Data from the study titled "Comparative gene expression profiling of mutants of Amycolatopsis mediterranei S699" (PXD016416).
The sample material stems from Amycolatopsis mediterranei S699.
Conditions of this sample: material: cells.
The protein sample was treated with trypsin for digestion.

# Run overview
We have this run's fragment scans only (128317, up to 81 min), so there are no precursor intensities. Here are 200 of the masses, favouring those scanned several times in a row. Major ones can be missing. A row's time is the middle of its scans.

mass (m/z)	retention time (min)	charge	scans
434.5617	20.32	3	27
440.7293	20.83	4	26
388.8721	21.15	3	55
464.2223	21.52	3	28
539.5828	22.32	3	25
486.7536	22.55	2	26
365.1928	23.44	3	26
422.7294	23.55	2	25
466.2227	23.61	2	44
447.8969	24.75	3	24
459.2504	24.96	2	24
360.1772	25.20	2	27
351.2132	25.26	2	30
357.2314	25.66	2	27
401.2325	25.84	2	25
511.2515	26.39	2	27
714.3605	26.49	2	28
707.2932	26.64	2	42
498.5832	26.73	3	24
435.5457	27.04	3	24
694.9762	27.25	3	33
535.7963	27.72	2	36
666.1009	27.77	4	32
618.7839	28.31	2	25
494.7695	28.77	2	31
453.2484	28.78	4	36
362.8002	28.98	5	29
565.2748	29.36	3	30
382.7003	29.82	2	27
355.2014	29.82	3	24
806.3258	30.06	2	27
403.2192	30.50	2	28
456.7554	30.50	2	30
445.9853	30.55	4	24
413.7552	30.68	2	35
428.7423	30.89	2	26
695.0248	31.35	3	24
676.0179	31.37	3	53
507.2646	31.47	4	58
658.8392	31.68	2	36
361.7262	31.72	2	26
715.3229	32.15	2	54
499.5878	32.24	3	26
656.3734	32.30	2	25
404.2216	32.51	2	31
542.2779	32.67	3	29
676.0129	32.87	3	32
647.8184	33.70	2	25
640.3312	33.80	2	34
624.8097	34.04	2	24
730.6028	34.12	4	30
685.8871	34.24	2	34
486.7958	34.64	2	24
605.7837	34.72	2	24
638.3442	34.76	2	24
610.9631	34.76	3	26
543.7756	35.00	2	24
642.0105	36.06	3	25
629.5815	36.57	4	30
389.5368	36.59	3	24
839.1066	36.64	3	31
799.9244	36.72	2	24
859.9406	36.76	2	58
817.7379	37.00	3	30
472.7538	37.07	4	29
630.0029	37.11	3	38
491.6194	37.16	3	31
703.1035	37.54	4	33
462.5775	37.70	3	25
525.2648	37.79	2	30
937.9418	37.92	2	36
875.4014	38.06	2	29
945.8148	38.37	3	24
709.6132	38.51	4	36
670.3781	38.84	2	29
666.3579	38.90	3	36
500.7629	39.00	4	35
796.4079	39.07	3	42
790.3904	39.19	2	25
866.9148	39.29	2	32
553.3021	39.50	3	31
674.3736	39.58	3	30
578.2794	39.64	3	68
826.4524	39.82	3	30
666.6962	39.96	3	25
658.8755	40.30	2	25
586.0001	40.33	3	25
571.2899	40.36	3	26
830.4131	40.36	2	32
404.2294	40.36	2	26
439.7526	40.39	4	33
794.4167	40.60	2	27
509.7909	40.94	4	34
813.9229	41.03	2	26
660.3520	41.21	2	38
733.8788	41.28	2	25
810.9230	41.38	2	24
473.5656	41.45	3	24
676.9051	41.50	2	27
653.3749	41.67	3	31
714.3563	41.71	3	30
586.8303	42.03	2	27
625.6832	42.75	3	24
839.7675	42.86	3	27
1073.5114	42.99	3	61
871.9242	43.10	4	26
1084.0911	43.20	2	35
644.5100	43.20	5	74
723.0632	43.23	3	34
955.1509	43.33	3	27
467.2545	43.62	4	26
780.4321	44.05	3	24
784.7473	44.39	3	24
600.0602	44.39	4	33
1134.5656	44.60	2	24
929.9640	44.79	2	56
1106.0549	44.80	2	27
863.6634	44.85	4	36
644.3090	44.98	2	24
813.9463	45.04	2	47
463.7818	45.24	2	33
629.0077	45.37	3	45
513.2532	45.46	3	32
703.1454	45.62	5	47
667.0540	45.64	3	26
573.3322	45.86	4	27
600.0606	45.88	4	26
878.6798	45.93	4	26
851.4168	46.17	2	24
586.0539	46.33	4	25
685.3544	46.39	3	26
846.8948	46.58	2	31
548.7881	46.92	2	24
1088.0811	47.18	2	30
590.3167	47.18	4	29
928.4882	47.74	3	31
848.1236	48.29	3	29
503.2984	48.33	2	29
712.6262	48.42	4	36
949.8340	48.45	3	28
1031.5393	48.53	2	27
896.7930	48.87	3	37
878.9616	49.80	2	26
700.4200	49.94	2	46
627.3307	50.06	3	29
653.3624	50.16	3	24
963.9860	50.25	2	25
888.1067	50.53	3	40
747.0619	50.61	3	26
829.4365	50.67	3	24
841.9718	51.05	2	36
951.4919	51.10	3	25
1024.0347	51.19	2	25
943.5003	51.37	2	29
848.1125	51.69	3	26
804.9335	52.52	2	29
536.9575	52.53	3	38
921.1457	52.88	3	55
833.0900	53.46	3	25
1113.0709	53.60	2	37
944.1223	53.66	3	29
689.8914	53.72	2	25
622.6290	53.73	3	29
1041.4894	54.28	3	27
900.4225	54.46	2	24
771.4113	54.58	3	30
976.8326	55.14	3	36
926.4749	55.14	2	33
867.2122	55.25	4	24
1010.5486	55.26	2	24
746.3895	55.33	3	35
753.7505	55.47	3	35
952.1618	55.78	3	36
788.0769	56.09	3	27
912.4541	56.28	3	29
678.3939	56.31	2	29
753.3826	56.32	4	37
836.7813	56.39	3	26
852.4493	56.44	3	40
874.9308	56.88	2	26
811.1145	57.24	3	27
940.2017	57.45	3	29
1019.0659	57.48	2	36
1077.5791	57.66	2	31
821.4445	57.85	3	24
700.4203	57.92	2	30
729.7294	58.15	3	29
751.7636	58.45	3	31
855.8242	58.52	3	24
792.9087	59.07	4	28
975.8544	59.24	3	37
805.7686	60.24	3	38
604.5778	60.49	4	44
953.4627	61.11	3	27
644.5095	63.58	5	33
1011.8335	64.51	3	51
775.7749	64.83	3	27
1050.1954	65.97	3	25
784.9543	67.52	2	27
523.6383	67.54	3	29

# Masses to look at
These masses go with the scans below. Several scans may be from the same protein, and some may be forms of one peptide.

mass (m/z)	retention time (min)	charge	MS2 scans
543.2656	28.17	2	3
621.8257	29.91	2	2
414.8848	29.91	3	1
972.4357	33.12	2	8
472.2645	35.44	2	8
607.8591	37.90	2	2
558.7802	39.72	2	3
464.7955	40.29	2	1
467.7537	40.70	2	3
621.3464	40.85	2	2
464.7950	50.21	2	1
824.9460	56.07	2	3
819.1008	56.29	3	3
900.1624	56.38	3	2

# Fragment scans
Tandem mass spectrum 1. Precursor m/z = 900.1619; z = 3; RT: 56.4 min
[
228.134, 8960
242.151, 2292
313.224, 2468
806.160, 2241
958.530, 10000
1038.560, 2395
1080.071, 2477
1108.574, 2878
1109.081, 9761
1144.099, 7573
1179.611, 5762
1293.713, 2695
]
Peak annotations:
| m/z | ion |
|---|---|
| 1038.56 | y_10 |
| 1293.71 | y_13 +AIA |
| 958.53 | y_20++ |
| 1080.07 | y_23++ +GAD |
| 1108.57 | y_24++ +G |
| 1144.10 | y_25++ +A |
| 1179.61 | y_26++ +A |
| 228.13 | b_3 +VAG |
Proposed peptides:
1) VAGIAAGGADPAALAAQAIAHGVEAVAVTR (very likely)
From: 1-deoxy-D-xylulose 5-phosphate reductoisomerase (dxr, A0A9R0NTX6)

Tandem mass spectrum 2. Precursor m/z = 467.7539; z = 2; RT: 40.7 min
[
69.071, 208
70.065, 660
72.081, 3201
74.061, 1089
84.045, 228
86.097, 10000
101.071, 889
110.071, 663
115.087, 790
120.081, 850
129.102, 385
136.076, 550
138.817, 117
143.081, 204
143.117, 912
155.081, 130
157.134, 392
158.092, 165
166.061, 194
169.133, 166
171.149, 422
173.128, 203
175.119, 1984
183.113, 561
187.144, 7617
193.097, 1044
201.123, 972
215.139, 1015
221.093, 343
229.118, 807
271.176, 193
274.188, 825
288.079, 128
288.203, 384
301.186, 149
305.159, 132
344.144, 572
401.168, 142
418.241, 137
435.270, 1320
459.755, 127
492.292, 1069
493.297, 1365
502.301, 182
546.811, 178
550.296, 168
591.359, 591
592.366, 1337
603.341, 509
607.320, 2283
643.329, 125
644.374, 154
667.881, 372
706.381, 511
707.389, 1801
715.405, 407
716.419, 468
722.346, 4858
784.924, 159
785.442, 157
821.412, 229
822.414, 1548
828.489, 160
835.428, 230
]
Peak annotations:
| m/z | ion |
|---|---|
| 175.12 | y_1 +R |
| 288.20 | y_2 +L |
| 435.27 | y_3 +F |
| 492.29 | y_4 +G |
| 591.36 | y_5 +V |
| 706.38 | y_6 +D |
| 821.41 | y_7 +D |
| 229.12 | b_2 +ID |
| 344.14 | b_3 +D |
| 158.09 | y_1-NH3 |
| 271.18 | y_2-NH3 |
| 418.24 | y_3-NH3 |
| 201.12 | a_2 |
| 72.08 | V immonium |
| 86.10 | L/I immonium |
| 120.08 | F immonium |
Proposed peptides:
1) IDDVGFLR (near certain)
From: Dipeptidyl aminopeptidase/acylaminoacyl-peptidase (RAM_31305, A0A9R0P1X9)
Probable second peptide in the scan: TLDGDLFR/2 at m/z 468.74, with b_2 215.14, y_4 550.30, y_5 607.32, y_6 722.35, y_7 835.43

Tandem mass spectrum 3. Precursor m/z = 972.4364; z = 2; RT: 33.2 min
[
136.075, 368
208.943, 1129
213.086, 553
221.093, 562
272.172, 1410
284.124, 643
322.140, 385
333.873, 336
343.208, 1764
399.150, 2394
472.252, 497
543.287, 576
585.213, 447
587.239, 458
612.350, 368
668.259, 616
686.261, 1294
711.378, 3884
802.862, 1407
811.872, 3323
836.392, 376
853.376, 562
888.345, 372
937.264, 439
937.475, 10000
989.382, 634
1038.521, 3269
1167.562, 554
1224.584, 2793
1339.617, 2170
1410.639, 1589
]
Peak annotations:
| m/z | ion |
|---|---|
| 272.17 | y_2 +PR |
| 343.21 | y_3 +A |
| 472.25 | y_4 +E |
| 543.29 | y_5 +A |
| 711.38 | y_7 +PA |
| 937.48 | y_9 +PE |
| 1038.52 | y_10 +T |
| 1167.56 | y_11 +E |
| 1224.58 | y_12 +G |
| 1339.62 | y_13 +D |
| 1410.64 | y_14 +A |
| 811.87 | y_16++ +PD |
| 221.09 | b_2 +YG |
| 322.14 | b_3 +T |
| 802.86 | y_16-H2O++ |
| 587.24 | b_6-H2O |
| 888.35 | b_9-H2O |
| 989.38 | b_10-H2O |
| 213.09 | int PD |
| 284.12 | int PDA |
| 399.15 | int PDAD |
| 585.21 | int PDADGE |
| 136.08 | Y immonium |
Proposed peptides:
1) YGTPDADGETPEPAAEAPR (near certain)
From: Dipeptidyl aminopeptidase/acylaminoacyl-peptidase (RAM_31305, A0A9R0P1X9)

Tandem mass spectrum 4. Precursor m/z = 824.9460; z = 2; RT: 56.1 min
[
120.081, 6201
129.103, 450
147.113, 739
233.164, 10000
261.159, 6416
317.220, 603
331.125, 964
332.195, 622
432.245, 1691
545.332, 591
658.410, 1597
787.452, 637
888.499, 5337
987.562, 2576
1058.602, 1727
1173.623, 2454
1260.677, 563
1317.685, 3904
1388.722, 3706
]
Peak annotations:
| m/z | ion |
|---|---|
| 147.11 | y_1 +K |
| 317.22 | y_3 +AV |
| 432.25 | y_4 +D |
| 545.33 | y_5 +I |
| 658.41 | y_6 +L |
| 787.45 | y_7 +E |
| 888.50 | y_8 +T |
| 987.56 | y_9 +V |
| 1058.60 | y_10 +A |
| 1173.62 | y_11 +D |
| 1260.68 | y_12 +S |
| 1317.69 | y_13 +G |
| 1388.72 | y_14 +A |
| 261.16 | b_2 +LF |
| 332.20 | b_3 +A |
| 129.10 | y_1-H2O |
| 233.16 | a_2 |
| 331.13 | int AGSD |
| 120.08 | F immonium |
Proposed peptides:
1) LFAGSDAVTELIDAVK (near certain)
From: 1-deoxy-D-xylulose 5-phosphate reductoisomerase (dxr, A0A9R0NTX6)

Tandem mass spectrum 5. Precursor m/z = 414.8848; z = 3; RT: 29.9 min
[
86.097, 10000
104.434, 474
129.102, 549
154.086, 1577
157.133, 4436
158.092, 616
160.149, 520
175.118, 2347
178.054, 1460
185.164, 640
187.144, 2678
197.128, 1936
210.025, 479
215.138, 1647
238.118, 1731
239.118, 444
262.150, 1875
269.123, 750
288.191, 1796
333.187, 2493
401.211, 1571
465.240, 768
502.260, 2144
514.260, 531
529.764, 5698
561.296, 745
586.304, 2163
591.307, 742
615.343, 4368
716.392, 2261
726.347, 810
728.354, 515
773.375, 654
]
Peak annotations:
| m/z | ion |
|---|---|
| 175.12 | y_1 +R |
| 262.15 | y_2 +S |
| 333.19 | y_3 +A |
| 561.30 | y_5 +LD |
| 773.38 | y_7 +PD |
| 465.24 | y_8++ +R |
| 529.76 | y_9++ +E |
| 586.30 | y_10++ +L |
| 158.09 | y_1-NH3 |
| 157.13 | a_2 |
| 86.10 | L/I immonium |
Proposed peptides:
1) ALERPDLDASR (near certain)
From: Dipeptidyl aminopeptidase/acylaminoacyl-peptidase (RAM_31305, A0A9R0P1X9)
Probable second peptide in the scan: LTITPER/2 at m/z 415.24, with b_2 215.14, y_3 401.21, y_4 502.26, y_5 615.34, y_6 716.39

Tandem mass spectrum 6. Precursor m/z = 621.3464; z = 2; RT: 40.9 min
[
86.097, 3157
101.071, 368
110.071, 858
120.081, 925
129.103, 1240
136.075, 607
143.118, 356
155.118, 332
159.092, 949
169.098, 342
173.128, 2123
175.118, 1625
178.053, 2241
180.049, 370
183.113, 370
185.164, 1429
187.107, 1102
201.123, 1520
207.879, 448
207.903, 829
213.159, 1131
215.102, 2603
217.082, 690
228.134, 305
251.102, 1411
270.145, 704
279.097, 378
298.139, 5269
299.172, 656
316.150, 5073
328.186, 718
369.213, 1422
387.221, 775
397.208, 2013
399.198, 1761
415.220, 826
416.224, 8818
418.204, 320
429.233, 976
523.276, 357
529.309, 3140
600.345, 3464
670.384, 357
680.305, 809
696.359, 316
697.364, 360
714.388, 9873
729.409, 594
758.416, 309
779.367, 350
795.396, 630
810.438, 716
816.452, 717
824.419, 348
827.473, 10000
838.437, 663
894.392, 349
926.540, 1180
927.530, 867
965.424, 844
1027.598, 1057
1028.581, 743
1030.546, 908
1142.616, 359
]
Peak annotations:
| m/z | ion |
|---|---|
| 175.12 | y_1 +R |
| 416.22 | y_4 +PGS |
| 529.31 | y_5 +L |
| 600.35 | y_6 +A |
| 714.39 | y_7 +N |
| 827.47 | y_8 +L |
| 926.54 | y_9 +V |
| 1142.62 | y_11 +DT |
| 215.10 | b_2 +VD |
| 316.15 | b_3 +T |
| 415.22 | b_4 +V |
| 399.20 | y_4-NH3 |
| 697.36 | y_7-NH3 |
| 810.44 | y_8-NH3 |
| 298.14 | b_3-H2O |
| 397.21 | b_4-H2O |
| 696.36 | b_7-NH3 |
| 187.11 | a_2 |
| 387.22 | a_4 |
| 173.13 | int TV-CO |
| 183.11 | int TV-H2O |
| 185.16 | int VL-CO |
| 201.12 | int TV |
| 213.16 | int VL |
| 217.08 | int DT |
| 228.13 | int LN |
| 299.17 | int LNA |
| 429.23 | int DTVL |
| 86.10 | L/I immonium |
Proposed peptides:
1) VDTVLNALPGSR (near certain)
From: 1-deoxy-D-xylulose 5-phosphate reductoisomerase (dxr, A0A9R0NTX6)

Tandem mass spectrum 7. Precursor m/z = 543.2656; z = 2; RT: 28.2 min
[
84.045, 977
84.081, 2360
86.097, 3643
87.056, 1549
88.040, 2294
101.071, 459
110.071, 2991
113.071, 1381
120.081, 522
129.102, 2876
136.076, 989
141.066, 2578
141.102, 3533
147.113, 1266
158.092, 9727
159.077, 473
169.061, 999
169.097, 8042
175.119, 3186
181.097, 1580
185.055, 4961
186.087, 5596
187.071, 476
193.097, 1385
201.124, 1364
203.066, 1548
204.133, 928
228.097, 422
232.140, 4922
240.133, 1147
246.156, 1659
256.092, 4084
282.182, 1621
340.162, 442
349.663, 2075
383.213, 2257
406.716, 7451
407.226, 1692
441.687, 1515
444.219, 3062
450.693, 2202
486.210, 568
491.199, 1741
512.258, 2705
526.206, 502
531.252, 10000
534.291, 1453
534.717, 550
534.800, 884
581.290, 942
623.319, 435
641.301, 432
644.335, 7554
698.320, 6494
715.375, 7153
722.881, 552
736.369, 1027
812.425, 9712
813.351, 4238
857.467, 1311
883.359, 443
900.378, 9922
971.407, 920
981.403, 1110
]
Peak annotations:
| m/z | ion |
|---|---|
| 175.12 | y_1 +R |
| 232.14 | y_2 +G |
| 444.22 | y_4 +PD |
| 531.25 | y_5 +S |
| 644.34 | y_6 +I |
| 715.38 | y_7 +A |
| 812.43 | y_8 +P |
| 406.72 | y_8++ |
| 203.07 | b_2 +DS |
| 158.09 | y_1-NH3 |
| 185.06 | b_2-H2O |
| 256.09 | b_3-H2O |
| 88.04 | a_1 |
| 141.07 | int SA-H2O |
| 141.10 | int AP-CO |
| 159.08 | int SA |
| 169.10 | int AP |
| 201.12 | int IS |
| 240.13 | int APA |
| 282.18 | int PAI |
| 581.29 | int PAISPD |
| 86.10 | L/I immonium |
Proposed peptides:
1) DSAPAISPDGR (near certain)
From: Dipeptidyl aminopeptidase/acylaminoacyl-peptidase (RAM_31305, A0A9R0P1X9)

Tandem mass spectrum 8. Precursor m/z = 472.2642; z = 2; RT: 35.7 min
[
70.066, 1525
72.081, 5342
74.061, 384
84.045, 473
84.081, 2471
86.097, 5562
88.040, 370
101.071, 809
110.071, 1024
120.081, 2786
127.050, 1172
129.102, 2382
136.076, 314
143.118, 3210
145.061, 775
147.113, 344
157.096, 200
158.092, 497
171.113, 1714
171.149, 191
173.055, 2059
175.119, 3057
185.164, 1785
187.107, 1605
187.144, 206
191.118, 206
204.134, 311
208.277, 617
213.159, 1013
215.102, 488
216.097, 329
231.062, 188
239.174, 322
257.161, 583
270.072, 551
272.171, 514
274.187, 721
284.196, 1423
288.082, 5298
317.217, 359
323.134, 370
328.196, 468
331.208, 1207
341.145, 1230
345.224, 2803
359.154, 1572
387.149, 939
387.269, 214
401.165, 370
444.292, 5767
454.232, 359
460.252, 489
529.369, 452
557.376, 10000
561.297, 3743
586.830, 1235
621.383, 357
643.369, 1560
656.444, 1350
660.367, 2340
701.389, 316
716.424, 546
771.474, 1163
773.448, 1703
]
Peak annotations:
| m/z | ion |
|---|---|
| 175.12 | y_1 +R |
| 274.19 | y_2 +V |
| 345.22 | y_3 +A |
| 444.29 | y_4 +V |
| 557.38 | y_5 +L |
| 656.44 | y_6 +V |
| 771.47 | y_7 +D |
| 173.06 | b_2 +GD |
| 288.08 | b_3 +D |
| 387.15 | b_4 +V |
| 158.09 | y_1-NH3 |
| 257.16 | y_2-NH3 |
| 328.20 | y_3-NH3 |
| 270.07 | b_3-H2O |
| 145.06 | a_2 |
| 359.15 | a_4 |
| 185.16 | int VL-CO |
| 187.11 | int DV-CO |
| 213.16 | int VL |
| 215.10 | int DV |
| 231.06 | int DD |
| 72.08 | V immonium |
| 86.10 | L/I immonium |
| 88.04 | D immonium |
Proposed peptides:
1) GDDVLVAVR (near certain)
From: Dipeptidyl aminopeptidase/acylaminoacyl-peptidase (RAM_31305, A0A9R0P1X9)
Probable second peptide in the scan: GILVTEGVR/2 at m/z 472.28, with b_2 171.11, b_3 284.20, y_3 331.21, y_4 460.25, y_5 561.30, y_6 660.37, y_7 773.45

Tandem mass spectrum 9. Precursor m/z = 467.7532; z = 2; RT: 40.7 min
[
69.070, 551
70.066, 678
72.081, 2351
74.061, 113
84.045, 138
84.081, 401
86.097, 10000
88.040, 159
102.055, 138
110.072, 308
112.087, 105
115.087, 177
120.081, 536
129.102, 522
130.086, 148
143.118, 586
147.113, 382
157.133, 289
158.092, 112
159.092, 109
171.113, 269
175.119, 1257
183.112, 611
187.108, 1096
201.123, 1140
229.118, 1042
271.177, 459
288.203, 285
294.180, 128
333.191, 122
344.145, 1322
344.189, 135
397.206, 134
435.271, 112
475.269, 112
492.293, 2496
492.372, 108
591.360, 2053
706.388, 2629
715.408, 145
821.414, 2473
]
The same precursor as scan 2 and at about the same time. Recurring here: scan 2's b_3, y_1, y_2, y_3, y_4, y_5, y_6 and y_7.
Peak annotations:
| m/z | ion |
|---|---|
| 175.12 | y_1 +R |
| 288.20 | y_2 +L |
| 435.27 | y_3 +F |
| 492.29 | y_4 +G |
| 591.36 | y_5 +V |
| 706.39 | y_6 +D |
| 821.41 | y_7 +D |
| 229.12 | b_2 +ID |
| 344.15 | b_3 +D |
| 158.09 | y_1-NH3 |
| 271.18 | y_2-NH3 |
| 475.27 | y_4-NH3 |
| 201.12 | a_2 |
| 72.08 | V immonium |
| 86.10 | L/I immonium |
| 88.04 | D immonium |
| 112.09 | R-NH3 immonium |
| 120.08 | F immonium |
Proposed peptides:
1) IDDVGFLR (near certain)
From: Dipeptidyl aminopeptidase/acylaminoacyl-peptidase (RAM_31305, A0A9R0P1X9)

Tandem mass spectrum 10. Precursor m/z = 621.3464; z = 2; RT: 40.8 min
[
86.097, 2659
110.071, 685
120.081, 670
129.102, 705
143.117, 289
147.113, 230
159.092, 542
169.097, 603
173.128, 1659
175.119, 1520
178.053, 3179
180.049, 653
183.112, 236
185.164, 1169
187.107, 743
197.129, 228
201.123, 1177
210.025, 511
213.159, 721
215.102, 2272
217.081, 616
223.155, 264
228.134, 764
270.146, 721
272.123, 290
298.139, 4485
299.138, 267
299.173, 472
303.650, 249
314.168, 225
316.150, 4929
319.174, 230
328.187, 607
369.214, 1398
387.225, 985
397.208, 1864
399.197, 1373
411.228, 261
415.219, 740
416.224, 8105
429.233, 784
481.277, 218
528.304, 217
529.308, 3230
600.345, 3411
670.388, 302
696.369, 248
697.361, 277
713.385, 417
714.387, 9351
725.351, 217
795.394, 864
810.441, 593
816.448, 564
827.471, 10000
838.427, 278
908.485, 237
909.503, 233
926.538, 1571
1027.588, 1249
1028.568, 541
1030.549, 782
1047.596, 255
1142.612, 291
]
The same precursor as scan 6 and at about the same time. The peaks in common include scan 6's y_1, y_4, y_5, y_6, y_7, y_8, y_9 and y_11.
Peak annotations:
| m/z | ion |
|---|---|
| 175.12 | y_1 +R |
| 319.17 | y_3 +GS |
| 416.22 | y_4 +P |
| 529.31 | y_5 +L |
| 600.35 | y_6 +A |
| 714.39 | y_7 +N |
| 827.47 | y_8 +L |
| 926.54 | y_9 +V |
| 1027.59 | y_10 +T |
| 1142.61 | y_11 +D |
| 215.10 | b_2 +VD |
| 316.15 | b_3 +T |
| 415.22 | b_4 +V |
| 528.30 | b_5 +L |
| 713.39 | b_7 +NA |
| 399.20 | y_4-NH3 |
| 697.36 | y_7-NH3 |
| 810.44 | y_8-NH3 |
| 298.14 | b_3-H2O |
| 397.21 | b_4-H2O |
| 187.11 | a_2 |
| 387.23 | a_4 |
| 173.13 | int TV-CO |
| 183.11 | int TV-H2O |
| 185.16 | int VL-CO |
| 201.12 | int TV |
| 213.16 | int VL |
| 217.08 | int DT |
| 228.13 | int LN |
| 299.17 | int LNA |
| 429.23 | int DTVL |
| 86.10 | L/I immonium |
Proposed peptides:
1) VDTVLNALPGSR (near certain)
From: 1-deoxy-D-xylulose 5-phosphate reductoisomerase (dxr, A0A9R0NTX6)

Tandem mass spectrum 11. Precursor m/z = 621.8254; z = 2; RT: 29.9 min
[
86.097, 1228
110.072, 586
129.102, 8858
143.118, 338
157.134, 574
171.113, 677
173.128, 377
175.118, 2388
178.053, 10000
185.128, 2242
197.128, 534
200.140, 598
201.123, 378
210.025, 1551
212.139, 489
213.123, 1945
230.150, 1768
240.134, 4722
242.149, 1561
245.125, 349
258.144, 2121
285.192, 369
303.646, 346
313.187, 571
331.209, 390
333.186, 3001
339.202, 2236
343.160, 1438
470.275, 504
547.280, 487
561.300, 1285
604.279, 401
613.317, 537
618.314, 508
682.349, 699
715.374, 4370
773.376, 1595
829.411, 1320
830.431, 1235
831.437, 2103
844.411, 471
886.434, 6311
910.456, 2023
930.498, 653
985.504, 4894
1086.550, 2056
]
Same neutral mass as scan 5, at another charge and at about the same time. The peaks in common include that scan's y_1, y_3, y_5 and y_7.
Peak annotations:
| m/z | ion |
|---|---|
| 175.12 | y_1 +R |
| 333.19 | y_3 +AS |
| 561.30 | y_5 +LD |
| 773.38 | y_7 +PD |
| 185.13 | b_2 +AL |
| 470.28 | b_4 +ER |
| 682.35 | b_6 +PD |
| 910.46 | b_8 +LD |
| 245.13 | y_2-NH3 |
| 157.13 | a_2 |
| 86.10 | L/I immonium |
Proposed peptides:
1) ALERPDLDASR (near certain)
From: Dipeptidyl aminopeptidase/acylaminoacyl-peptidase (RAM_31305, A0A9R0P1X9)

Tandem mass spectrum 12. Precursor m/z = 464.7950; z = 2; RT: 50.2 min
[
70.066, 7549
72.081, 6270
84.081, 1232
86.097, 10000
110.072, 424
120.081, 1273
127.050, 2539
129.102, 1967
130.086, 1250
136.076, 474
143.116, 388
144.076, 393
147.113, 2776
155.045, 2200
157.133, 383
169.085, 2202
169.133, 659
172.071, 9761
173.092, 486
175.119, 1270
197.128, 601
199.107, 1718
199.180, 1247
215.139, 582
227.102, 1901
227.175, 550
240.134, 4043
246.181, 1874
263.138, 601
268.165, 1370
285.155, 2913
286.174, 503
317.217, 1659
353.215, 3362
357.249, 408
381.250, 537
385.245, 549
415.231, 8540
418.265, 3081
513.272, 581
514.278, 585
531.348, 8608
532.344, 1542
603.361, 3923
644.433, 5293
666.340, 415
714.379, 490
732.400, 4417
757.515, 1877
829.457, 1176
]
Peak annotations:
| m/z | ion |
|---|---|
| 147.11 | y_1 +K |
| 246.18 | y_2 +V |
| 317.22 | y_3 +A |
| 418.27 | y_4 +T |
| 531.35 | y_5 +L |
| 644.43 | y_6 +L |
| 757.52 | y_7 +L |
| 172.07 | b_2 +GN |
| 285.16 | b_3 +L |
| 129.10 | y_1-H2O |
| 130.09 | y_1-NH3 |
| 155.05 | b_2-NH3 |
| 144.08 | a_2 |
| 173.09 | int TA |
| 197.13 | int LT-H2O |
| 199.18 | int LL-CO |
| 215.14 | int LT |
| 227.18 | int LL |
| 268.17 | int LTA-H2O |
| 286.17 | int LTA |
| 385.25 | int LTAV |
| 72.08 | V immonium |
| 84.08 | K-NH3 immonium |
| 86.10 | L/I immonium |
Proposed peptides:
1) GNLLLTAVK (near certain)
From: Dipeptidyl aminopeptidase/acylaminoacyl-peptidase (RAM_31305, A0A9R0P1X9)

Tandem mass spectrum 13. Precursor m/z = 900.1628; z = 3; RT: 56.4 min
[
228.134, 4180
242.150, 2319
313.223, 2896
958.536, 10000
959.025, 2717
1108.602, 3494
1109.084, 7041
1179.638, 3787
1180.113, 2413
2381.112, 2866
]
Peak annotations:
| m/z | ion |
|---|---|
| 958.54 | y_20++ |
| 1108.60 | y_24++ |
| 1179.64 | y_26++ +AA |
| 228.13 | b_3 +VAG |
| 242.15 | int AGI |
Proposed peptides:
1) VAGIAAGGADPAALAAQAIAHGVEAVAVTR (toss-up)
From: 1-deoxy-D-xylulose 5-phosphate reductoisomerase (dxr, A0A9R0NTX6), if the peptide is right

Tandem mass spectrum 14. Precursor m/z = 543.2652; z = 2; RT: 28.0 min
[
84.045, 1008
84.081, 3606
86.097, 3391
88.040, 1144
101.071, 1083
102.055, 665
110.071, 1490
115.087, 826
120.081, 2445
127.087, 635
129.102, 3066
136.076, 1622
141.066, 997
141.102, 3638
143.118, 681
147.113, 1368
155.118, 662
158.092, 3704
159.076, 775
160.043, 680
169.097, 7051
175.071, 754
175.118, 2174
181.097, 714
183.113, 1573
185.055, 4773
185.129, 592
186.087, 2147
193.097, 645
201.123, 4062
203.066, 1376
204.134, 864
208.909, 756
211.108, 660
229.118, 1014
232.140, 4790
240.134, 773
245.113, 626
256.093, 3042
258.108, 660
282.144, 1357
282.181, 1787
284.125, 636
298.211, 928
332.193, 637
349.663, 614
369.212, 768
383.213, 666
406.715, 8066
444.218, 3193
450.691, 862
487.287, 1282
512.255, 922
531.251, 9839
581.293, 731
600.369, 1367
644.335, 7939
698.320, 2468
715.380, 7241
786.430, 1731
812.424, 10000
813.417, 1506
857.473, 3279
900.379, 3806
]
The same precursor as scan 7 and at about the same time. The peaks in common include that scan's b_2, y_1, y_2, y_4, y_5, y_6, y_8 and y_8++.
Peak annotations:
| m/z | ion |
|---|---|
| 175.12 | y_1 +R |
| 232.14 | y_2 +G |
| 444.22 | y_4 +PD |
| 531.25 | y_5 +S |
| 644.34 | y_6 +I |
| 812.42 | y_8 +PA |
| 406.72 | y_8++ |
| 203.07 | b_2 +DS |
| 158.09 | y_1-NH3 |
| 185.06 | b_2-H2O |
| 256.09 | b_3-H2O |
| 88.04 | a_1 |
| 175.07 | a_2 |
| 141.07 | int SA-H2O |
| 141.10 | int AP-CO |
| 159.08 | int SA |
| 169.10 | int AP |
| 183.11 | int IS-H2O |
| 185.13 | int AI |
| 201.12 | int IS |
| 240.13 | int APA |
| 282.18 | int PAI |
| 369.21 | int PAIS |
| 581.29 | int PAISPD |
| 86.10 | L/I immonium |
Proposed peptides:
1) DSAPAISPDGR (near certain)
From: Dipeptidyl aminopeptidase/acylaminoacyl-peptidase (RAM_31305, A0A9R0P1X9)

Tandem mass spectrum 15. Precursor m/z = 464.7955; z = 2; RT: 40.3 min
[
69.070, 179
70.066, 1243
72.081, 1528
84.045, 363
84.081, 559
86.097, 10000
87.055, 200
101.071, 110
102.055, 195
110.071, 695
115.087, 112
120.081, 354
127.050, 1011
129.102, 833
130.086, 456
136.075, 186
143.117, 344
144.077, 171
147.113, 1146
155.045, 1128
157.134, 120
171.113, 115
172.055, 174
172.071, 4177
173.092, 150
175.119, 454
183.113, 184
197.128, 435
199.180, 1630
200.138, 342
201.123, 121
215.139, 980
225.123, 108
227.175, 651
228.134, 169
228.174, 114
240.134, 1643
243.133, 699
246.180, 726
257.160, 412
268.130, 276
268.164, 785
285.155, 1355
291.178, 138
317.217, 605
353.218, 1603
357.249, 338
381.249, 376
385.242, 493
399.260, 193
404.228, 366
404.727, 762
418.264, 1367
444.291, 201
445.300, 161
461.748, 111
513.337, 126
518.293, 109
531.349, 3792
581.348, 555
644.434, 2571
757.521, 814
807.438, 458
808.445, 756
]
The same precursor as scan 12, but 10 min earlier. Shared peaks include scan 12's b_3, y_1, y_2, y_3, y_4, y_5, y_6 and y_7.
Peak annotations:
| m/z | ion |
|---|---|
| 147.11 | y_1 +K |
| 246.18 | y_2 +V |
| 317.22 | y_3 +A |
| 418.26 | y_4 +T |
| 531.35 | y_5 +L |
| 644.43 | y_6 +L |
| 757.52 | y_7 +L |
| 172.07 | b_2 +GN |
| 285.16 | b_3 +L |
| 129.10 | y_1-H2O |
| 130.09 | y_1-NH3 |
| 201.12 | y_4-NH3++ |
| 513.34 | y_5-H2O |
| 155.05 | b_2-NH3 |
| 268.13 | b_3-NH3 |
| 144.08 | a_2 |
| 257.16 | a_3 |
| 143.12 | int AV-CO |
| 171.11 | int AV |
| 173.09 | int TA |
| 197.13 | int LT-H2O |
| 199.18 | int LL-CO |
| 200.14 | int NL-CO |
| 215.14 | int LT |
| 227.18 | int LL |
| 228.13 | int NL |
| 385.24 | int LTAV |
| 399.26 | int LLTA |
| 72.08 | V immonium |
| 84.08 | K-NH3 immonium |
| 86.10 | L/I immonium |
| 87.06 | N immonium |
Proposed peptides:
1) GNLLLTAVK (near certain)
From: Dipeptidyl aminopeptidase/acylaminoacyl-peptidase (RAM_31305, A0A9R0P1X9)

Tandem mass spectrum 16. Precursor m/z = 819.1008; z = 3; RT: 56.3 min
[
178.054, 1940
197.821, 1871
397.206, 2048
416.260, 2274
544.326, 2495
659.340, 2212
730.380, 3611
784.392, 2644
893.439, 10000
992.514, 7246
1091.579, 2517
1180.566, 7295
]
Peak annotations:
| m/z | ion |
|---|---|
| 416.26 | y_4 |
| 544.33 | y_5 +Q |
| 659.34 | y_6 +D |
| 730.38 | y_7 +A |
| 893.44 | y_8 +Y |
| 992.51 | y_9 +V |
| 1091.58 | y_10 +V |
| 784.39 | b_9 |
| 1180.57 | b_13 |
| 397.21 | int PLAD |
Proposed peptides:
1) AVGVDAAEAPLADLAVVYADQAAVR (very likely)
From: Dipeptidyl aminopeptidase/acylaminoacyl-peptidase (RAM_31305, A0A9R0P1X9)

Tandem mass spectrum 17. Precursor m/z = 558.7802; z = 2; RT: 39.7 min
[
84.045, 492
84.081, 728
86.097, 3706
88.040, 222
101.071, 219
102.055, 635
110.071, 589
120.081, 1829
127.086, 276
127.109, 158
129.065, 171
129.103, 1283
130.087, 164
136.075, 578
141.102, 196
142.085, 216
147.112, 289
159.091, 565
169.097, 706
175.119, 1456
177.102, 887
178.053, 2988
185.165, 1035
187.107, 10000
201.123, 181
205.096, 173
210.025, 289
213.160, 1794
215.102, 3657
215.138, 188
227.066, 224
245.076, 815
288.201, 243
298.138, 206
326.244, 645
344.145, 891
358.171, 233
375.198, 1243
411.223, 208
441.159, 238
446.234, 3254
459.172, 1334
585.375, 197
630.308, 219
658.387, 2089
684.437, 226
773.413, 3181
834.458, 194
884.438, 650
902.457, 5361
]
Peak annotations:
| m/z | ion |
|---|---|
| 175.12 | y_1 +R |
| 375.20 | y_3 +AE |
| 446.23 | y_4 +A |
| 658.39 | y_6 +VL |
| 773.41 | y_7 +D |
| 902.46 | y_8 +E |
| 215.10 | b_2 +DV |
| 344.15 | b_3 +E |
| 459.17 | b_4 +D |
| 358.17 | y_3-NH3 |
| 884.44 | y_8-H2O |
| 441.16 | b_4-H2O |
| 88.04 | a_1 |
| 187.11 | a_2 |
| 185.17 | int VL-CO |
| 213.16 | int VL |
| 227.07 | int ED-H2O |
| 245.08 | int ED |
| 84.05 | E-H2O immonium |
| 86.10 | L/I immonium |
| 102.06 | E immonium |
Proposed peptides:
1) DVEDVLAAER (near certain)
From: 1-deoxy-D-xylulose 5-phosphate reductoisomerase (dxr, A0A9R0NTX6)

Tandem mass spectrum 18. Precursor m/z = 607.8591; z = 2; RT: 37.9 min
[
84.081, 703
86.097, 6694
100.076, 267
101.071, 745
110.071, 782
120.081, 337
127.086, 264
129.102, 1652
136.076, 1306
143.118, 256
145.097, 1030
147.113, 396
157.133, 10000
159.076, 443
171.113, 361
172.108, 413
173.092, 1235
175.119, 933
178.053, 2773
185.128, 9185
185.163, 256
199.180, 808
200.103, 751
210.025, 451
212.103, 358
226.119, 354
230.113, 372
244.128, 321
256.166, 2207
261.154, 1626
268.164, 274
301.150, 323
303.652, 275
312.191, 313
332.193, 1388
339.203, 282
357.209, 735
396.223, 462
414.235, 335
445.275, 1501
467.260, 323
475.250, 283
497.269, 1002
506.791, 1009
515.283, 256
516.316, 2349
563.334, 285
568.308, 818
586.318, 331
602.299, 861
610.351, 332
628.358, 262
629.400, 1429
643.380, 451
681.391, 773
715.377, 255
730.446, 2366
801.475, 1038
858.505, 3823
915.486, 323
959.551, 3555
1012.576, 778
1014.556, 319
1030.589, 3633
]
Peak annotations:
| m/z | ion |
|---|---|
| 147.11 | y_1 +K |
| 261.15 | y_2 +N |
| 332.19 | y_3 +A |
| 445.28 | y_4 +L |
| 516.32 | y_5 +A |
| 629.40 | y_6 +L |
| 730.45 | y_7 +T |
| 801.48 | y_8 +A |
| 858.51 | y_9 +G |
| 959.55 | y_10 +T |
| 1030.59 | y_11 +A |
| 185.13 | b_2 +AL |
| 256.17 | b_3 +A |
| 357.21 | b_4 +T |
| 414.24 | b_5 +G |
| 586.32 | b_7 +AT |
| 129.10 | y_1-H2O |
| 244.13 | y_2-NH3 |
| 1012.58 | y_11-H2O |
| 506.79 | y_11-H2O++ |
| 563.33 | y_12-H2O++ |
| 339.20 | b_4-H2O |
| 396.22 | b_5-H2O |
| 467.26 | b_6-H2O |
| 568.31 | b_7-H2O |
| 681.39 | b_8-H2O |
| 157.13 | a_2 |
| 145.10 | int AT-CO |
| 159.08 | int TG |
| 173.09 | int AT |
| 212.10 | int ATG-H2O |
| 230.11 | int ATG |
| 301.15 | int ATGA |
| 84.08 | K-NH3 immonium |
| 86.10 | L/I immonium |
Proposed peptides:
1) ALATGATLALANK (near certain)
From: 1-deoxy-D-xylulose 5-phosphate reductoisomerase (dxr, A0A9R0NTX6)

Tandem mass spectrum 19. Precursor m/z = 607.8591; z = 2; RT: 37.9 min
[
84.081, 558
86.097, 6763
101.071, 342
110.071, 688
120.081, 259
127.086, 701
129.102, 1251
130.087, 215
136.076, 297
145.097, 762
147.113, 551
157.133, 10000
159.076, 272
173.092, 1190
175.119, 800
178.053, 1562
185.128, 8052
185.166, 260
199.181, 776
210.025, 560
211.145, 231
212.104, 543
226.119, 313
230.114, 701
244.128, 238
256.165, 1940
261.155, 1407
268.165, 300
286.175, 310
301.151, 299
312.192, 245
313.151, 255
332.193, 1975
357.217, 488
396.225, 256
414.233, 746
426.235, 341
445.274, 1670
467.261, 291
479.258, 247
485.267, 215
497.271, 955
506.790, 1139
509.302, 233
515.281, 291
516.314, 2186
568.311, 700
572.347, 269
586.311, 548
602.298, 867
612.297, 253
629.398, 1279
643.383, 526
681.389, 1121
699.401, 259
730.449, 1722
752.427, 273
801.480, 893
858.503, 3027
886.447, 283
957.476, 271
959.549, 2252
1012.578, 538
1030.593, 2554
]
The same precursor as scan 18 and at about the same time. Shared peaks include scan 18's y_4, y_5, y_6, y_7, y_8, y_9, y_10 and y_11.
Peak annotations:
| m/z | ion |
|---|---|
| 147.11 | y_1 +K |
| 261.16 | y_2 +N |
| 332.19 | y_3 +A |
| 445.27 | y_4 +L |
| 516.31 | y_5 +A |
| 629.40 | y_6 +L |
| 730.45 | y_7 +T |
| 801.48 | y_8 +A |
| 858.50 | y_9 +G |
| 959.55 | y_10 +T |
| 1030.59 | y_11 +A |
| 572.35 | y_12++ +L |
| 185.13 | b_2 +AL |
| 256.17 | b_3 +A |
| 357.22 | b_4 +T |
| 414.23 | b_5 +G |
| 485.27 | b_6 +A |
| 586.31 | b_7 +T |
| 699.40 | b_8 +L |
| 129.10 | y_1-H2O |
| 130.09 | y_1-NH3 |
| 244.13 | y_2-NH3 |
| 1012.58 | y_11-H2O |
| 506.79 | y_11-H2O++ |
| 396.23 | b_5-H2O |
| 467.26 | b_6-H2O |
| 568.31 | b_7-H2O |
| 681.39 | b_8-H2O |
| 752.43 | b_9-H2O |
| 157.13 | a_2 |
| 145.10 | int AT-CO |
| 159.08 | int TG |
| 173.09 | int AT |
| 212.10 | int ATG-H2O |
| 230.11 | int ATG |
| 268.17 | int LAT-H2O |
| 286.18 | int LAT |
| 301.15 | int ATGA |
| 84.08 | K-NH3 immonium |
| 86.10 | L/I immonium |
Proposed peptides:
1) ALATGATLALANK (near certain)
From: 1-deoxy-D-xylulose 5-phosphate reductoisomerase (dxr, A0A9R0NTX6)

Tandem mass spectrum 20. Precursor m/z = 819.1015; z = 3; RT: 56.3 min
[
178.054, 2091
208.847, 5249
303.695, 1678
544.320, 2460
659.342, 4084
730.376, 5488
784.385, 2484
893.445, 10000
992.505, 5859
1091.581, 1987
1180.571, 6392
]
Same precursor as scan 16 and at about the same time. The peaks in common include scan 16's b_9, b_13, y_5, y_6, y_7, y_8, y_9 and y_10.
Peak annotations:
| m/z | ion |
|---|---|
| 544.32 | y_5 |
| 659.34 | y_6 +D |
| 730.38 | y_7 +A |
| 893.45 | y_8 +Y |
| 992.51 | y_9 +V |
| 1091.58 | y_10 +V |
| 784.39 | b_9 |
| 1180.57 | b_13 |
Proposed peptides:
1) AVGVDAAEAPLADLAVVYADQAAVR (very likely)
From: Dipeptidyl aminopeptidase/acylaminoacyl-peptidase (RAM_31305, A0A9R0P1X9)

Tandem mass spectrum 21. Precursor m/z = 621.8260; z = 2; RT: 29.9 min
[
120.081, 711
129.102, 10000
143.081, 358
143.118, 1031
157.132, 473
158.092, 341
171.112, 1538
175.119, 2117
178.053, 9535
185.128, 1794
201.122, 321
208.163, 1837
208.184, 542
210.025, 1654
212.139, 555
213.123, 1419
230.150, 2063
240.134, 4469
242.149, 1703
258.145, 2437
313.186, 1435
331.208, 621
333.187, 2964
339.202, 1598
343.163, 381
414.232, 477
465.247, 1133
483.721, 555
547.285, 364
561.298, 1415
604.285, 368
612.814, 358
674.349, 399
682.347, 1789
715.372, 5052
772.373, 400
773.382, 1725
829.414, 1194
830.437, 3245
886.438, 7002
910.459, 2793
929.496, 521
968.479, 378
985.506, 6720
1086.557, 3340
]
The same precursor as scan 11 and at about the same time. The peaks in common include that scan's b_2, b_6, b_8, y_1, y_3, y_5 and y_7.
Peak annotations:
| m/z | ion |
|---|---|
| 175.12 | y_1 +R |
| 333.19 | y_3 +AS |
| 561.30 | y_5 +LD |
| 773.38 | y_7 +PD |
| 465.25 | y_8++ +R |
| 185.13 | b_2 +AL |
| 682.35 | b_6 |
| 910.46 | b_8 +LD |
| 158.09 | y_1-NH3 |
| 157.13 | a_2 |
| 612.81 | precursor-H2O++ |
Proposed peptides:
1) ALERPDLDASR (near certain)
From: Dipeptidyl aminopeptidase/acylaminoacyl-peptidase (RAM_31305, A0A9R0P1X9)

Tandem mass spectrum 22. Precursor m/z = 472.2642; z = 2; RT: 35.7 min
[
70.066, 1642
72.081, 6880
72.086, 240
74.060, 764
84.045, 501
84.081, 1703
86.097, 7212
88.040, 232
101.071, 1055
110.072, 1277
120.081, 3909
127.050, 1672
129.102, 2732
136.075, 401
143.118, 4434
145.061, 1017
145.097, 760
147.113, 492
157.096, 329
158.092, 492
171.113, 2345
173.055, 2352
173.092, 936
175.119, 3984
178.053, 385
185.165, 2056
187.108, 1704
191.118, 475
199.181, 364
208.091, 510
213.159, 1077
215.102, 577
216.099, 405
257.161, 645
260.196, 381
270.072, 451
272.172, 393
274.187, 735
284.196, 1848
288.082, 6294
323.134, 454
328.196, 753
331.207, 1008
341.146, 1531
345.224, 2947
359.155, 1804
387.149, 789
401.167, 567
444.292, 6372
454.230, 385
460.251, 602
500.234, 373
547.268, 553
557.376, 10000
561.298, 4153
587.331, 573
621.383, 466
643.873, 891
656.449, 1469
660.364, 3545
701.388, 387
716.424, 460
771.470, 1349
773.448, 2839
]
The same precursor as scan 8 and at about the same time. The peaks in common include that scan's b_4, y_1, y_2, y_3, y_4, y_5, y_6 and y_7.
Peak annotations:
| m/z | ion |
|---|---|
| 175.12 | y_1 +R |
| 274.19 | y_2 +V |
| 345.22 | y_3 +A |
| 444.29 | y_4 +V |
| 557.38 | y_5 +L |
| 656.45 | y_6 +V |
| 771.47 | y_7 +D |
| 173.06 | b_2 +GD |
| 288.08 | b_3 +D |
| 387.15 | b_4 +V |
| 500.23 | b_5 +L |
| 158.09 | y_1-NH3 |
| 257.16 | y_2-NH3 |
| 328.20 | y_3-NH3 |
| 270.07 | b_3-H2O |
| 145.06 | a_2 |
| 359.16 | a_4 |
| 185.17 | int VL-CO |
| 187.11 | int DV-CO |
| 213.16 | int VL |
| 215.10 | int DV |
| 72.08 | V immonium |
| 86.10 | L/I immonium |
| 88.04 | D immonium |
Proposed peptides:
1) GDDVLVAVR (near certain)
From: Dipeptidyl aminopeptidase/acylaminoacyl-peptidase (RAM_31305, A0A9R0P1X9)
Probable second peptide in the scan: GILVTEGVR/2 at m/z 472.28, with b_2 171.11, b_3 284.20, y_3 331.21, y_4 460.25, y_5 561.30, y_6 660.36, y_7 773.45

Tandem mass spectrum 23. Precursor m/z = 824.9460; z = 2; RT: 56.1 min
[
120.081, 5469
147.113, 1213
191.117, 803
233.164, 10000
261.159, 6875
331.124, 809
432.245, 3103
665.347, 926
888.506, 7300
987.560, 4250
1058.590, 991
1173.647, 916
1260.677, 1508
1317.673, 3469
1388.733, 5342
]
Same precursor as scan 4 and at about the same time. Shared peaks include scan 4's y_4, y_8, y_9, y_10, y_11, y_12, y_13 and y_14.
Peak annotations:
| m/z | ion |
|---|---|
| 147.11 | y_1 +K |
| 432.25 | y_4 +DAV |
| 888.51 | y_8 |
| 987.56 | y_9 +V |
| 1058.59 | y_10 +A |
| 1173.65 | y_11 +D |
| 1260.68 | y_12 +S |
| 1317.67 | y_13 +G |
| 1388.73 | y_14 +A |
| 261.16 | b_2 +LF |
| 233.16 | a_2 |
| 331.12 | int AGSD |
| 120.08 | F immonium |
Proposed peptides:
1) LFAGSDAVTELIDAVK (near certain)
From: 1-deoxy-D-xylulose 5-phosphate reductoisomerase (dxr, A0A9R0NTX6)

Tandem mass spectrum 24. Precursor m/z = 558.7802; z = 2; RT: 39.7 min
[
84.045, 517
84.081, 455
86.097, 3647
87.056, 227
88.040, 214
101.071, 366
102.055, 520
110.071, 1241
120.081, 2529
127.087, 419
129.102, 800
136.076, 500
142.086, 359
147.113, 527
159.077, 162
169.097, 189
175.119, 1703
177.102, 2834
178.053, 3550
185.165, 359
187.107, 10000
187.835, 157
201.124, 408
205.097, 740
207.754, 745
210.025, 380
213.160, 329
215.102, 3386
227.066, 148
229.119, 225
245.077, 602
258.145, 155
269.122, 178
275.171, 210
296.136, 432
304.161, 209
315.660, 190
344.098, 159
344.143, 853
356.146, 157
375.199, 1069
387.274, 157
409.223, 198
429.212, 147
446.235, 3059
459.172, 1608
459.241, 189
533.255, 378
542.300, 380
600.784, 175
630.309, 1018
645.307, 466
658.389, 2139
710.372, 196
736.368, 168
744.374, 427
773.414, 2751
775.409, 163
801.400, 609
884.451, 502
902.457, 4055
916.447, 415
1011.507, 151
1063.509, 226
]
Same precursor as scan 17 and at about the same time. The peaks in common include scan 17's b_3, b_4, y_1, y_3, y_4, y_6, y_7 and y_8.
Peak annotations:
| m/z | ion |
|---|---|
| 175.12 | y_1 +R |
| 304.16 | y_2 +E |
| 375.20 | y_3 +A |
| 446.24 | y_4 +A |
| 658.39 | y_6 +VL |
| 773.41 | y_7 +D |
| 902.46 | y_8 +E |
| 215.10 | b_2 +DV |
| 344.14 | b_3 +E |
| 459.17 | b_4 +D |
| 429.21 | y_4-NH3 |
| 884.45 | y_8-H2O |
| 88.04 | a_1 |
| 187.11 | a_2 |
| 185.17 | int VL-CO |
| 201.12 | int VE-CO |
| 213.16 | int VL |
| 227.07 | int ED-H2O |
| 229.12 | int VE |
| 245.08 | int ED |
| 84.05 | E-H2O immonium |
| 86.10 | L/I immonium |
| 102.06 | E immonium |
Proposed peptides:
1) DVEDVLAAER (near certain)
From: 1-deoxy-D-xylulose 5-phosphate reductoisomerase (dxr, A0A9R0NTX6)

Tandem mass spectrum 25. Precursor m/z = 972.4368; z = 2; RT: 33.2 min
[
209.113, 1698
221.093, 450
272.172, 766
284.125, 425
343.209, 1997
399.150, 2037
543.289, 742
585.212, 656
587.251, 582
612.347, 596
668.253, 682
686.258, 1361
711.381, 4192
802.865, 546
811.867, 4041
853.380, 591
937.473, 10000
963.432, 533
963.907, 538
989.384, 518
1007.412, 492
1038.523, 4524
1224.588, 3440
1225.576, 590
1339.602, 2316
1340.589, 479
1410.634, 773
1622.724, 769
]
The same precursor as scan 3 and at about the same time. Shared peaks include scan 3's y_5, y_7, y_9, y_10, y_12, y_13, y_14 and y_16++.
Peak annotations:
| m/z | ion |
|---|---|
| 272.17 | y_2 +PR |
| 343.21 | y_3 +A |
| 543.29 | y_5 +AE |
| 711.38 | y_7 +PA |
| 937.47 | y_9 +PE |
| 1038.52 | y_10 +T |
| 1224.59 | y_12 +GE |
| 1339.60 | y_13 +D |
| 1410.63 | y_14 +A |
| 1622.72 | y_16 +PD |
| 811.87 | y_16++ |
| 221.09 | b_2 +YG |
| 1007.41 | b_10 |
| 802.87 | y_16-H2O++ |
| 853.38 | y_17-H2O++ |
| 587.25 | b_6-H2O |
| 989.38 | b_10-H2O |
| 963.43 | precursor-H2O++ |
| 963.91 | precursor-NH3++ |
| 284.13 | int PDA |
| 399.15 | int PDAD |
| 585.21 | int PDADGE |
Proposed peptides:
1) YGTPDADGETPEPAAEAPR (near certain)
From: Dipeptidyl aminopeptidase/acylaminoacyl-peptidase (RAM_31305, A0A9R0P1X9)

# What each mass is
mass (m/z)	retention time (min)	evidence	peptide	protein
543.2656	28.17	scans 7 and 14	DSAPAISPDGR	Dipeptidyl aminopeptidase/acylaminoacyl-peptidase (A0A9R0P1X9)
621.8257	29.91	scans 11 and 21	ALERPDLDASR	Dipeptidyl aminopeptidase/acylaminoacyl-peptidase (A0A9R0P1X9)
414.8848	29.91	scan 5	ALERPDLDASR	Dipeptidyl aminopeptidase/acylaminoacyl-peptidase (A0A9R0P1X9)
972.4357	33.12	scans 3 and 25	YGTPDADGETPEPAAEAPR	Dipeptidyl aminopeptidase/acylaminoacyl-peptidase (A0A9R0P1X9)
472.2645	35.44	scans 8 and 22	GDDVLVAVR	Dipeptidyl aminopeptidase/acylaminoacyl-peptidase (A0A9R0P1X9)
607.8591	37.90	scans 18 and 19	ALATGATLALANK	dxr
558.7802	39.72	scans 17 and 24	DVEDVLAAER	dxr
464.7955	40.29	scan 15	GNLLLTAVK	Dipeptidyl aminopeptidase/acylaminoacyl-peptidase (A0A9R0P1X9)
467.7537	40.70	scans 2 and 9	IDDVGFLR	Dipeptidyl aminopeptidase/acylaminoacyl-peptidase (A0A9R0P1X9)
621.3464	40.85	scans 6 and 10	VDTVLNALPGSR	dxr
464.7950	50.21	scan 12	GNLLLTAVK	Dipeptidyl aminopeptidase/acylaminoacyl-peptidase (A0A9R0P1X9)
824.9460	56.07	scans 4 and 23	LFAGSDAVTELIDAVK	dxr
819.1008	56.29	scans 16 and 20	AVGVDAAEAPLADLAVVYADQAAVR	Dipeptidyl aminopeptidase/acylaminoacyl-peptidase (A0A9R0P1X9)
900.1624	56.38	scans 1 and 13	VAGIAAGGADPAALAAQAIAHGVEAVAVTR	dxr

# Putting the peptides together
- Scans 1, 4, 6, 10, 17, 18, 19, 23 and 24: 5 peptides of 1-deoxy-D-xylulose 5-phosphate reductoisomerase (dxr, A0A9R0NTX6). These scans cover residues 25-54, 84-111, 119-131 and 370-379 of its 392 residues. Scan 13 may belong here too.
- Scans 2, 3, 5, 7, 8, 9, 11, 12, 14, 15, 16, 20, 21, 22 and 25: 7 peptides of Dipeptidyl aminopeptidase/acylaminoacyl-peptidase (RAM_31305, A0A9R0P1X9). These scans cover residues 19-27, 58-68, 131-149, 158-165, 310-318, 327-351 and 495-505 of its 648 residues.